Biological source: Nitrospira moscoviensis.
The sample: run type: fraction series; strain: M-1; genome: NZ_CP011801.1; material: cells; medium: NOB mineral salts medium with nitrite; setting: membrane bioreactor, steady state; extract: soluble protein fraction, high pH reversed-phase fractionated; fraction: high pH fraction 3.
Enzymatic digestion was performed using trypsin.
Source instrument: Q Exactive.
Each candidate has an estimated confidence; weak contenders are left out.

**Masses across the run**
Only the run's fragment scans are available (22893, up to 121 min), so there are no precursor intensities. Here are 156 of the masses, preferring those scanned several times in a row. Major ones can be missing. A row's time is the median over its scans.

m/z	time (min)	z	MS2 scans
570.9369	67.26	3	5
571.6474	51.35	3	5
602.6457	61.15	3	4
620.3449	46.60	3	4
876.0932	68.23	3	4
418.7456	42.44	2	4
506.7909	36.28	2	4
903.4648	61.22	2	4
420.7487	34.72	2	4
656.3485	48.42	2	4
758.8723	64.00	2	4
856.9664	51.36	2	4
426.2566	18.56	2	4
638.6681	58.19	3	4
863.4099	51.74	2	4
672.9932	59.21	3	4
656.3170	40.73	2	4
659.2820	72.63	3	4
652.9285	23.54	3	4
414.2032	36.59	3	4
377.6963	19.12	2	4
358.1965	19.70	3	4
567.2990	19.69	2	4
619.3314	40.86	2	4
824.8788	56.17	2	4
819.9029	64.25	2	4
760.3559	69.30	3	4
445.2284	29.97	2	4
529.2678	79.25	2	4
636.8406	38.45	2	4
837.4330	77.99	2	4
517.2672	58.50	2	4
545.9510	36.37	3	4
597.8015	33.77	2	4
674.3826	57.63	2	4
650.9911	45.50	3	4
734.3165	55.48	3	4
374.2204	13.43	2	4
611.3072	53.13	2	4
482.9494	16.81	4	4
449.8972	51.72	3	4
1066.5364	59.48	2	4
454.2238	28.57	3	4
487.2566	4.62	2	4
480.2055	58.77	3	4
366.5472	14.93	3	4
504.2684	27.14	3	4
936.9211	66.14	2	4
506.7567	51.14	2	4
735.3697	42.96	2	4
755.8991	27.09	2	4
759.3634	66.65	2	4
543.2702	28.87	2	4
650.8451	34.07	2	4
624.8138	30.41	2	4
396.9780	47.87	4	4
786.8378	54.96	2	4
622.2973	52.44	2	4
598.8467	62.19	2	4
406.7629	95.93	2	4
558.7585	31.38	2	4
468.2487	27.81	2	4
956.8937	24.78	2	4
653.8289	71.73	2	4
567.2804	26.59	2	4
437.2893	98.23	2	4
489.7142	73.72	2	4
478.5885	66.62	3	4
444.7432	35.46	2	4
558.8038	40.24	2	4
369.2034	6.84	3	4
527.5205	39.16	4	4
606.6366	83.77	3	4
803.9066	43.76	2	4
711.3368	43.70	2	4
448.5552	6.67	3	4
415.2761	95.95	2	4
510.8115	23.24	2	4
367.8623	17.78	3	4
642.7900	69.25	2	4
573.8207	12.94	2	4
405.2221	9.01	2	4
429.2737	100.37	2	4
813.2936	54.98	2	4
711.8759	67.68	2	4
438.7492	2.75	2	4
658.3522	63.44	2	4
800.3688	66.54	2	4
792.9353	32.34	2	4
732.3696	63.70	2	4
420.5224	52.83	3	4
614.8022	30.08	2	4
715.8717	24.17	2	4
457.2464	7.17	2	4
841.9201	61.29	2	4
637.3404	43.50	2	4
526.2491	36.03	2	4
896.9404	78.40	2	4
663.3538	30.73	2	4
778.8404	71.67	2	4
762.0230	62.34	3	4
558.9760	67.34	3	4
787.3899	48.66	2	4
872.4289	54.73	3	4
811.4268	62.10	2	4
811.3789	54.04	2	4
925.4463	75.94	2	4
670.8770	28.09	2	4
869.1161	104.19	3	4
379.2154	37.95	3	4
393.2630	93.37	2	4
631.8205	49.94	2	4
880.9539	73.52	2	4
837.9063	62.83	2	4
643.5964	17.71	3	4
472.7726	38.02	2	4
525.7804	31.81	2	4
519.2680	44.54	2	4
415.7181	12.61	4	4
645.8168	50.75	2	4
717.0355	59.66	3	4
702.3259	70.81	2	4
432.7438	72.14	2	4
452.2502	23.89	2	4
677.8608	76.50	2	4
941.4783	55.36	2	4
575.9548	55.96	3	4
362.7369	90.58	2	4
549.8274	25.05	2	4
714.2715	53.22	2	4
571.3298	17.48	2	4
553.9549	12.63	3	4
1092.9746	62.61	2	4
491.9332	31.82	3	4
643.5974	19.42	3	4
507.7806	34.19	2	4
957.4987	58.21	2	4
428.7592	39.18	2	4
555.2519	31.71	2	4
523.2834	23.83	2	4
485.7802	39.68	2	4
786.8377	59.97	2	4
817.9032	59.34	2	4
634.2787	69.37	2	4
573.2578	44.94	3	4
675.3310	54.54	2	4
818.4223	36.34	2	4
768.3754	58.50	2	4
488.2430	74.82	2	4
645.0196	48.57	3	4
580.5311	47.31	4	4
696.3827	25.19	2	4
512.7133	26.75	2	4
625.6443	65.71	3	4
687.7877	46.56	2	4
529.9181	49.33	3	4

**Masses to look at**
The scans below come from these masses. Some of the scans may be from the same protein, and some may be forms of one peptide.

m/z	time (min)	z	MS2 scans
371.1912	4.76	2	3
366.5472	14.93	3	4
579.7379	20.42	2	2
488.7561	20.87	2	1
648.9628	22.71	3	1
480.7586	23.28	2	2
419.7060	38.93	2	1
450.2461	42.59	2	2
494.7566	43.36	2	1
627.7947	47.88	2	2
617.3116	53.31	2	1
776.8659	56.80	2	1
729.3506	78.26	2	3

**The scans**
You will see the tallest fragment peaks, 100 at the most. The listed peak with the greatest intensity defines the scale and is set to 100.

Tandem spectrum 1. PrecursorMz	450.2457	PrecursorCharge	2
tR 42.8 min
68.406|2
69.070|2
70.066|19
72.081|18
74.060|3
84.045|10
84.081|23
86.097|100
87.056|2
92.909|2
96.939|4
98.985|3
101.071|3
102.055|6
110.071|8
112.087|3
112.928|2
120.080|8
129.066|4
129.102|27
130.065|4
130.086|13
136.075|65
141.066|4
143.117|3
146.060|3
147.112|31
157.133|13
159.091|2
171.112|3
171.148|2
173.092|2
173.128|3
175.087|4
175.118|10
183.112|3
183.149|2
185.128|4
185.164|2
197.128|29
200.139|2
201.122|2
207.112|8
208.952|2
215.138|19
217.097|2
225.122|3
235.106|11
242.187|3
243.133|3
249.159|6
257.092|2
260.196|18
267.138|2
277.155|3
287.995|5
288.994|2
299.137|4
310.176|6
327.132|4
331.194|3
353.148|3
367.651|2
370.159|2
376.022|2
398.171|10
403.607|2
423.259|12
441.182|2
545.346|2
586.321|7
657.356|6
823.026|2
Interpreted peaks: E-18 immonium 84.045, K-17 immonium 84.081, L/I immonium 86.097, a1 102.055, y1-18 129.102, y1-17 130.086, Y immonium 136.075, y1 147.112, LA-28 internal 157.133, LA internal 185.128, AY-28 internal 207.112, a2 215.138, b2-18 225.122, AY internal 235.106, y2-18 242.187, b2 243.133, YL-28 internal 249.159, y2 260.196, YL internal 277.155, YY-28 internal 299.137, YY internal 327.132, AYY internal 398.171, y3 423.259, y4 586.321, y5 657.356
Proposed peptide: ELAYYLK
Estimated probability: 0.98

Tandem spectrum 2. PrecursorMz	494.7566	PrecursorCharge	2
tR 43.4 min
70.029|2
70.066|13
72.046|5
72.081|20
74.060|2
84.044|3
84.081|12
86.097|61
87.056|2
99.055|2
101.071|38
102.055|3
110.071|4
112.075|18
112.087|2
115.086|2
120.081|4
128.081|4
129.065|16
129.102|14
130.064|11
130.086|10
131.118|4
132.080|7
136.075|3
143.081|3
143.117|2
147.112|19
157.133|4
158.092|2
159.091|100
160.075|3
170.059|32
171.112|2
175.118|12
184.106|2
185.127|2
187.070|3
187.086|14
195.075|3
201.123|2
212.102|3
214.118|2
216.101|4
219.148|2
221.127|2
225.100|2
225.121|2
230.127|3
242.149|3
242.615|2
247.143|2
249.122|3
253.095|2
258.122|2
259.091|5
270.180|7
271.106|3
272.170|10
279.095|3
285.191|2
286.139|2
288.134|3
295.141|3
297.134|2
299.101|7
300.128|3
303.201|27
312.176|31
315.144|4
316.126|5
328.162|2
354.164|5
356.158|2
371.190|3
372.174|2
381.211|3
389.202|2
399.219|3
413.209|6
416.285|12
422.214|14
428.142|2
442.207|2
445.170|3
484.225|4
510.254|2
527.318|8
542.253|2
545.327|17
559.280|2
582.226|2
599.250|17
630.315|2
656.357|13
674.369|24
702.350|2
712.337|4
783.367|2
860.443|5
Interpreted peaks: E-18 immonium 84.044, K-17 immonium 84.081, L/I immonium 86.097, a2 101.071, E immonium 102.055, b2 129.065, y1-18 129.102, y1-17 130.086, y1 147.112, W immonium 159.091, AW-28 internal 230.127, AW internal 258.122, EE internal 259.091, LK(fo) internal 270.180, y2-18 285.191, WE-28 internal 288.134, b3-18 297.134, y2 303.201, b3 315.144, WE internal 316.126, EEL-18 internal 354.164, EEL internal 372.174, ELK(fo)-18 internal 381.211, ELK(fo) internal 399.219, y3 416.285, y6-17(2+) 422.214, WEE internal 445.170, y4-18 527.318, y4 545.327, y5-18 656.357, y5 674.369, y6 860.443
Proposed peptide: GAWEELK(fo)K
Estimated probability: 0.90

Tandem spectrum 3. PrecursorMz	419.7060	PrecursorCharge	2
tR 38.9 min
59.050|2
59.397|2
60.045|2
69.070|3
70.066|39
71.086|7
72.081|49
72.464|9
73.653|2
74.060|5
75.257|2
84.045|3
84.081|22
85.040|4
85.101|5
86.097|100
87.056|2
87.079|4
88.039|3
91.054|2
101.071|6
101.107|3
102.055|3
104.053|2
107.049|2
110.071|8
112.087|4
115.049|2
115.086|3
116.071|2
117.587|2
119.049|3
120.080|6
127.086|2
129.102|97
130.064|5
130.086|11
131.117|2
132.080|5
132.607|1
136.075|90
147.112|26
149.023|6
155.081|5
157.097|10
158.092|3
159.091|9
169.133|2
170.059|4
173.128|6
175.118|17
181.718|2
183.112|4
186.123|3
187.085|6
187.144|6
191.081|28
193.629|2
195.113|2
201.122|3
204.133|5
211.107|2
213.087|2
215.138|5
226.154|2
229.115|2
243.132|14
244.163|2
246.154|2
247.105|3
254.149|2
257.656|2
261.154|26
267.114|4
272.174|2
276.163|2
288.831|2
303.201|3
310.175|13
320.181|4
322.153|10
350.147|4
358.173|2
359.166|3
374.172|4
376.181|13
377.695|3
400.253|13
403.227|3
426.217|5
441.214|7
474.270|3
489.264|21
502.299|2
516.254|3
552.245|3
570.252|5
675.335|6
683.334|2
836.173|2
Interpreted peaks: K-17 immonium 84.081, L/I immonium 86.097, D immonium 88.039, K immonium 101.107, y1-18 129.102, y1-17 130.086, Y immonium 136.075, y1 147.112, W immonium 159.091, y2-18 186.123, y2 204.133, y3 261.154, a2 322.153, b2 350.147, y4-18 358.173, y4 376.181, y5 489.264, y6 675.335
Proposed peptide: YWLDGGK
Estimated probability: 0.99

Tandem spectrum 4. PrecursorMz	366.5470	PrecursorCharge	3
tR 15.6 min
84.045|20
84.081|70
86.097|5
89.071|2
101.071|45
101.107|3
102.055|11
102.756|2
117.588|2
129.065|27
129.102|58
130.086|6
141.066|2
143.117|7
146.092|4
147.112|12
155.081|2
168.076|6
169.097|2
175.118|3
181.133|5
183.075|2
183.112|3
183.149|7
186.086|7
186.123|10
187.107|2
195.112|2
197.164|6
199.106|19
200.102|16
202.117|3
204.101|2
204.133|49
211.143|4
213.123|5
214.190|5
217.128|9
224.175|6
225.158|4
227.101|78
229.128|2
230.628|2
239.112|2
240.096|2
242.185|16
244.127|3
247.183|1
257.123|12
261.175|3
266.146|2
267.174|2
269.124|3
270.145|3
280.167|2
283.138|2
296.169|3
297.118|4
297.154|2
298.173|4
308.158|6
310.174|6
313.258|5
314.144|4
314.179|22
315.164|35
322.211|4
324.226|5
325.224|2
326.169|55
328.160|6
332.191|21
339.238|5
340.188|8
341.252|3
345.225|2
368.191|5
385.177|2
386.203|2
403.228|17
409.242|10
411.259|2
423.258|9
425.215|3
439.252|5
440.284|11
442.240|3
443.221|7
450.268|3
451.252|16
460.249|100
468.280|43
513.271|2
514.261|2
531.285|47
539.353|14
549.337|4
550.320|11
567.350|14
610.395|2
Interpreted peaks: E-18 immonium 84.045, K-17 immonium 84.081, L/I immonium 86.097, Q immonium 101.071, a1 101.107, E immonium 102.055, y1-18 129.102, y1-17 130.086, y1 147.112, y2-18 186.123, y2-17 187.107, AGA internal 200.102, y4(2+) 202.117, y2 204.133, a2 214.190, b2-18 224.175, b2-17 225.158, y5(2+) 230.628, b2 242.185, GAQ internal 257.123, y6(2+) 266.146, PEV-18 internal 308.158, GAQG internal 314.144, y3-18 314.179, y3-17 315.164, b3-17 322.211, PEV internal 326.169, AGAQ internal 328.160, y3 332.191, b3 339.238, LPE internal 340.188, y4-17 386.203, y4 403.228, LPEV internal 439.252, a4 440.284, y5-17 443.221, b4-18 450.268, b4-17 451.252, y5 460.249, b4 468.280, y6-17 514.261, y6 531.285, a5 539.353, b5-18 549.337, b5-17 550.320, b5 567.350
Proposed peptide: KLPEVAGAQGK
Estimated probability: 0.99

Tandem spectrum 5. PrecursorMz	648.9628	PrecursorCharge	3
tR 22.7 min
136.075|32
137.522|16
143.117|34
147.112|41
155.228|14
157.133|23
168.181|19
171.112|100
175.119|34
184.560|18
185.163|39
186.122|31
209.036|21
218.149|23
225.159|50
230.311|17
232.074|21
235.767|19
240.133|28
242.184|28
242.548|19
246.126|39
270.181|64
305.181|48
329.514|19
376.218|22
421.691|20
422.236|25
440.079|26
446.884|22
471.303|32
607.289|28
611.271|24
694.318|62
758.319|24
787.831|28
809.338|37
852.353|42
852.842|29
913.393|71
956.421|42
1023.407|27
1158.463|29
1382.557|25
Interpreted peaks: y1 147.112, y2 218.149, b2-17 225.159, b2 242.184, y3 305.181, y4 376.218, y6 607.289, y17(3+) 611.271, y7 694.318, y15(2+) 787.831, y8 809.338, y16(2+) 852.353, y9 956.421, y11 1158.463
Proposed peptide: LKEC(cam)AGKSDFDSAC(cam)ASAK
Estimated probability: 0.99

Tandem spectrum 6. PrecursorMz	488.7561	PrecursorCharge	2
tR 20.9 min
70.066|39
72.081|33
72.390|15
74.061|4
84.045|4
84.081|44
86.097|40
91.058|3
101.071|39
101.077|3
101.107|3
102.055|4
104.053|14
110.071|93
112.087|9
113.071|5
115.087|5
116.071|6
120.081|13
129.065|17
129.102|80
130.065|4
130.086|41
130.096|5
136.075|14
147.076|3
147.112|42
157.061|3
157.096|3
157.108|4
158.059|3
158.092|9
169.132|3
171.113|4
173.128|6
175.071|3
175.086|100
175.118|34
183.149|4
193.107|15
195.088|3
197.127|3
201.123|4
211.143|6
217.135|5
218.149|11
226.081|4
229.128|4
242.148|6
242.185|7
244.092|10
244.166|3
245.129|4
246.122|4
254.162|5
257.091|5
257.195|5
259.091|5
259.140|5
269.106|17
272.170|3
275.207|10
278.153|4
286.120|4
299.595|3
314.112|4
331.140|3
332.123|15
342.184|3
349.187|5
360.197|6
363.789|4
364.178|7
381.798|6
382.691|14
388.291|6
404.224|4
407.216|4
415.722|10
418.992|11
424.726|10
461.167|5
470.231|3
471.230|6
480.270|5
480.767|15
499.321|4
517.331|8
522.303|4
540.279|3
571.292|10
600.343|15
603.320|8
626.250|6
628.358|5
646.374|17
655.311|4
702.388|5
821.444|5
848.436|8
Compared with scan 2, the neutral mass is about 12.00 Da lighter. Recurring here: scan 2's b2 and y1. Moved by the same mass: that scan's y6 to 848.436.
Interpreted peaks: E-18 immonium 84.045, K-17 immonium 84.081, L/I immonium 86.097, a2 101.071, K immonium 101.107, E immonium 102.055, b2 129.065, y1-18 129.102, y1-17 130.086, y1 147.112, y2-18 257.195, y2 275.207, b3 331.140, y3 388.291, y6-18(2+) 415.722, y6(2+) 424.726, W(ox)EE internal 461.167, y4-18 499.321, y4 517.331, y5-18 628.358, y5 646.374, y6 848.436
Proposed peptide: GAW(ox)EELKK
Estimated probability: 0.90

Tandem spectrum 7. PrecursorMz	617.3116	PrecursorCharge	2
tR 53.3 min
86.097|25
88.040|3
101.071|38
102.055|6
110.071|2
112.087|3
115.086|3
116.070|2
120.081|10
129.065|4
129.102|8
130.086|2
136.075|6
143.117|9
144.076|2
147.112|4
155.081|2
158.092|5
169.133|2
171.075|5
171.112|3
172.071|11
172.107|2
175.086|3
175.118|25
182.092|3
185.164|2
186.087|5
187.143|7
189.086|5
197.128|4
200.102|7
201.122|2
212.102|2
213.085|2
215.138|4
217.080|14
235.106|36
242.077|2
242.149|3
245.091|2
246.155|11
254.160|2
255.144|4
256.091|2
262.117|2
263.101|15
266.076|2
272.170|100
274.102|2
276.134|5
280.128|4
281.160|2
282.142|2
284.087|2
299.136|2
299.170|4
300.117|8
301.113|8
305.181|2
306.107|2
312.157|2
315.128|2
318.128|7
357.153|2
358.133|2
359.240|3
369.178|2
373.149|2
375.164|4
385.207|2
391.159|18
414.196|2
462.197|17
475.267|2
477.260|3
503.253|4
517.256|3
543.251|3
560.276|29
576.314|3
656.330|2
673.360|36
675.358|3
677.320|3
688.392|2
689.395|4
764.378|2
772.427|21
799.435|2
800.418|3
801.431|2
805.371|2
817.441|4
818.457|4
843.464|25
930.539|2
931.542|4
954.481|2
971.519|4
Interpreted peaks: L/I immonium 86.097, a1 88.040, Q immonium 101.071, E immonium 102.055, R-17 immonium 112.087, F immonium 120.081, AV-28 internal 143.117, y1-17 158.092, AV internal 171.112, QA-28 internal 172.107, y1 175.118, GQ internal 186.087, QA internal 200.102, a2 235.106, b2-18 245.091, y2 246.155, b2 263.101, FQ internal 276.134, QAV internal 299.170, GQE internal 315.128, b3-18 373.149, b3 391.159, b4 462.197, y9-18(2+) 477.260, y4 503.253, b5-18 543.251, y5 560.276, y6 673.360, y7 772.427, y8 843.464, y9 971.519
Proposed peptide: DFQAVIGQEAR
Estimated probability: 0.99

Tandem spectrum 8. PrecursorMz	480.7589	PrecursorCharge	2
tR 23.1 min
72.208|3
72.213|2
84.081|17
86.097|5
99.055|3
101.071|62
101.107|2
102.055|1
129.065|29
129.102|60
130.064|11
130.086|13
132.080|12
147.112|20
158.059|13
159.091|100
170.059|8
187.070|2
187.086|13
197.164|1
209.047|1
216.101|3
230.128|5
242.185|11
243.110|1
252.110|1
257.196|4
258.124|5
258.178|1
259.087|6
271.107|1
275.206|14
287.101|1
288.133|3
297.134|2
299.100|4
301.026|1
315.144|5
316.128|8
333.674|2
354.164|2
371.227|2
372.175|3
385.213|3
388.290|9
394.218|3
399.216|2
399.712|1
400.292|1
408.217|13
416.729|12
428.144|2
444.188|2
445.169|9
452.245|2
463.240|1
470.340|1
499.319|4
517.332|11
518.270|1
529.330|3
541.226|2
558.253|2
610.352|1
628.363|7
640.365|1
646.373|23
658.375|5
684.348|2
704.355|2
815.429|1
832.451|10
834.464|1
Compared with scan 6, this peptide measures about 15.99 Da lighter. Shared peaks include scan 6's b2, y1, y2, y3, y4 and y5. Shifted by that mass, divided by the ion's charge: that scan's b3 to 315.144, y6 to 832.451, y6(2+) to 416.729.
Interpreted peaks: K-17 immonium 84.081, L/I immonium 86.097, a2 101.071, K immonium 101.107, E immonium 102.055, b2 129.065, y1-18 129.102, y1-17 130.086, y1 147.112, W immonium 159.091, AW-28 internal 230.128, LK internal 242.185, y2-18 257.196, AW internal 258.124, y2-17 258.178, y2 275.206, WE-28 internal 288.133, b3-18 297.134, b3 315.144, WE internal 316.128, EEL-18 internal 354.164, ELK internal 371.227, EEL internal 372.175, y3 388.290, y6-17(2+) 408.217, y6(2+) 416.729, b4 444.188, WEE internal 445.169, y7(2+) 452.245, y4-18 499.319, y4 517.332, WEEL internal 558.253, y5-18 628.363, y5 646.373, y6-17 815.429, y6 832.451
Proposed peptide: GAWEELKK
Estimated probability: 0.99

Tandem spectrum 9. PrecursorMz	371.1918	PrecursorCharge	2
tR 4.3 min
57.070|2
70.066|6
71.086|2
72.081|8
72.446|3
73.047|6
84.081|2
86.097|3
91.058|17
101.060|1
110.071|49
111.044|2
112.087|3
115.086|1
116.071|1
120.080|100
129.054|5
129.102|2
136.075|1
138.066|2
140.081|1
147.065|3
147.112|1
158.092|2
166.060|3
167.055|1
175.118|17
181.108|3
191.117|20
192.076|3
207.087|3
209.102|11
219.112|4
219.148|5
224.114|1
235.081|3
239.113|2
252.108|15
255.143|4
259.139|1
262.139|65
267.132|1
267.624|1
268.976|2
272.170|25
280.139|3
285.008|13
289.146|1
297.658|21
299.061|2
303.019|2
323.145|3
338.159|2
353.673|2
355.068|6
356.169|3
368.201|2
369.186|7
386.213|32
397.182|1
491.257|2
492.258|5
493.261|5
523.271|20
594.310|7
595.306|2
Interpreted peaks: P immonium 70.066, H immonium 110.071, R-17 immonium 112.087, F immonium 120.080, y1-17 158.092, y1 175.118, a2 181.108, b2 209.102, b3-18 338.159, b3 356.169, y4-18 368.201, y4-17 369.186, y4 386.213
Proposed peptide: AHFGPGR
Estimated probability: 0.40
Close rivals: other 0.60

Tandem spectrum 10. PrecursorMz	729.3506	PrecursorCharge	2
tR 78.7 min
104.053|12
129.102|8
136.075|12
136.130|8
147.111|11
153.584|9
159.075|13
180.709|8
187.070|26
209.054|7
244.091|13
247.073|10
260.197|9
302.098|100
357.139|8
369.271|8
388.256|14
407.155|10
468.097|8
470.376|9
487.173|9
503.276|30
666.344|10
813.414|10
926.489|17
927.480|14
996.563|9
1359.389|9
Interpreted peaks: none
Proposed peptide: no confident match

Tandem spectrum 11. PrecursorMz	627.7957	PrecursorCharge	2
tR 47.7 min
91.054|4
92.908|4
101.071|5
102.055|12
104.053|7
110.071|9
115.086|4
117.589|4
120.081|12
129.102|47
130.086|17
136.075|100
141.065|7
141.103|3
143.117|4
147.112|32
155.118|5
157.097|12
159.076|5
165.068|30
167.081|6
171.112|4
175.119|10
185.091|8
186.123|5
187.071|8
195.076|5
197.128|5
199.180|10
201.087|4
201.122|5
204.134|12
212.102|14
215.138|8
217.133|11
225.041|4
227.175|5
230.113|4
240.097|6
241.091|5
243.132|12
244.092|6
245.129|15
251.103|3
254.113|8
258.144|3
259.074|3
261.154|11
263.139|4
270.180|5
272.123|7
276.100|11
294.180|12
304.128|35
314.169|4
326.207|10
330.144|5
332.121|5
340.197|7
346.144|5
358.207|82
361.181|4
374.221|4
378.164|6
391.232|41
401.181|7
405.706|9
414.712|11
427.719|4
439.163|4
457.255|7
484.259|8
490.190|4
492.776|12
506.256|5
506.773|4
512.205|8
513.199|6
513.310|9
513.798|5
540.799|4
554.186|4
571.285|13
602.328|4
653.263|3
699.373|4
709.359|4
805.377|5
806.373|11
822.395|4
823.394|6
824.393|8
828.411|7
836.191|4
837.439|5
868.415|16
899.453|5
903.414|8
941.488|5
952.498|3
Interpreted peaks: Q immonium 101.071, M immonium 104.053, y1-18 129.102, y1-17 130.086, Y immonium 136.075, y1 147.112, y2-18 186.123, y2 204.134, b2-64 212.102, b2-17 259.074, y3 261.154, b2 276.100, y4-18 340.197, DVM internal 346.144, y4 358.207, YDV internal 378.164, b3 439.163, b4-64 490.190, b4 554.186, y6 602.328, b5 653.263
Proposed peptide: M(ox)QYDVMIPGGK
Estimated probability: 0.99

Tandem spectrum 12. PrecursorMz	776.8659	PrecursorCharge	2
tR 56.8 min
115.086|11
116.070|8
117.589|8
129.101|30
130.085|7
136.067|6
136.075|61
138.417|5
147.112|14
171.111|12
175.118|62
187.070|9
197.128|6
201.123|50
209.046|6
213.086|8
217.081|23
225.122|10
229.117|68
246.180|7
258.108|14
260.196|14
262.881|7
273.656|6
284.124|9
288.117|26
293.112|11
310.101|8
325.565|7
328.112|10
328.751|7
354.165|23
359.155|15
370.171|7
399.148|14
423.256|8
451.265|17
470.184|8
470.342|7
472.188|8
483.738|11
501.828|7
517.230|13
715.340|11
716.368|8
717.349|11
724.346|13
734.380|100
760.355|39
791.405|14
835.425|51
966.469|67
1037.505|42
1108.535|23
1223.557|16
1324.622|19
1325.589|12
Interpreted peaks: Y immonium 136.075, y1 175.118, DA internal 187.070, a2 201.123, TD internal 217.081, b2 229.117, DAA internal 258.108, PGE internal 284.124, TDA internal 288.117, EY internal 293.112, TDAA internal 359.155, y3 451.265, y8(2+) 483.738, y6-18 716.368, y6-17 717.349, y6 734.380, y7 835.425, y8 966.469, y9 1037.505, y10 1108.535, y11 1223.557, y12 1324.622
Proposed peptide: VETDAAMTPGEYLR
Estimated probability: 0.99

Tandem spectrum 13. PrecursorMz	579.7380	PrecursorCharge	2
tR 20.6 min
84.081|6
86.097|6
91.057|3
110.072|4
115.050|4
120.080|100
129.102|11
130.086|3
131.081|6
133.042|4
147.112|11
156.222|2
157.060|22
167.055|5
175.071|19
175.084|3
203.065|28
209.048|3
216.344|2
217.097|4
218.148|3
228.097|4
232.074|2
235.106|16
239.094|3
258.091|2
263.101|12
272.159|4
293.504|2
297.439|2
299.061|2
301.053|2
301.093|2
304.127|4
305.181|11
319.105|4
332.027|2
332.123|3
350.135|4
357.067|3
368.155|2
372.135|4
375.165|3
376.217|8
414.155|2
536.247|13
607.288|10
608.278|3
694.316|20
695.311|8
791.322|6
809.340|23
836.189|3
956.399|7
Against scan 5, the neutral mass is about 786.41 Da lighter. Recurring here: that scan's y1, y2, y3, y4, y6, y7, y8 and y9.
Interpreted peaks: K-17 immonium 84.081, F immonium 120.080, y1-18 129.102, y1-17 130.086, C(cam) immonium 133.042, y1 147.112, a2 175.071, b2 203.065, y2 218.148, AC(cam) internal 232.074, DF-28 internal 235.106, DF internal 263.101, SAC(cam)-18 internal 301.093, y3 305.181, SAC(cam) internal 319.105, b3-18 332.123, b3 350.135, y4 376.217, y5 536.247, y6 607.288, y7 694.316, y8-18 791.322, y8 809.340, y9 956.399
Proposed peptide: SDFDSAC(cam)ASAK
Estimated probability: 0.99

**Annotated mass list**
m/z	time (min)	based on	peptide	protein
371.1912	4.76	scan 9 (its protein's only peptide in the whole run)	AHFGPGR (only a guess)	Uncharacterized protein (A0A0K2G804), if the peptide is right (rests on one peptide)
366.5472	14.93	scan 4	KLPEVAGAQGK	Uncharacterized protein (A0A0K2GIZ3)
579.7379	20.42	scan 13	SDFDSAC(cam)ASAK	Uncharacterized protein (A0A0K2GIZ3)
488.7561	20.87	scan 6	GAW(ox)EELKK	Uncharacterized protein (A0A0K2GIZ3)
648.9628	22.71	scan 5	LKEC(cam)AGKSDFDSAC(cam)ASAK	Uncharacterized protein (A0A0K2GIZ3)
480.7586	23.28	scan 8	GAWEELKK	Uncharacterized protein (A0A0K2GIZ3)
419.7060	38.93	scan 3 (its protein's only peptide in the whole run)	YWLDGGK	Putative restriction endonuclease domain-containing protein (A0A0K2GG39) (rests on one peptide)
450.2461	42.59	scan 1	ELAYYLK	trpB
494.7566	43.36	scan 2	GAWEELK(fo)K	Uncharacterized protein (A0A0K2GIZ3)
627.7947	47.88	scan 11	M(ox)QYDVMIPGGK	Uncharacterized protein (A0A0K2GIZ3)
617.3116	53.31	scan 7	DFQAVIGQEAR	trpB
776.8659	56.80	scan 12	VETDAAMTPGEYLR	PilZ domain-containing protein (A0A0K2GI58)
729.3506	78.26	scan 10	unknown	-

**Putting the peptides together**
- Scans 1 and 7: 2 peptides of Tryptophan synthase beta chain (trpB, A0A0K2GDL4). These scans cover residues 28-34 and 188-198 of its 379 residues.
- Scans 2, 4, 5, 6, 8, 11 and 13: 5 peptides of Uncharacterized protein (NITMOv2_4475, A0A0K2GIZ3). These scans cover residues 92-99, 141-151, 160-177 and 192-202 of its 218 residues.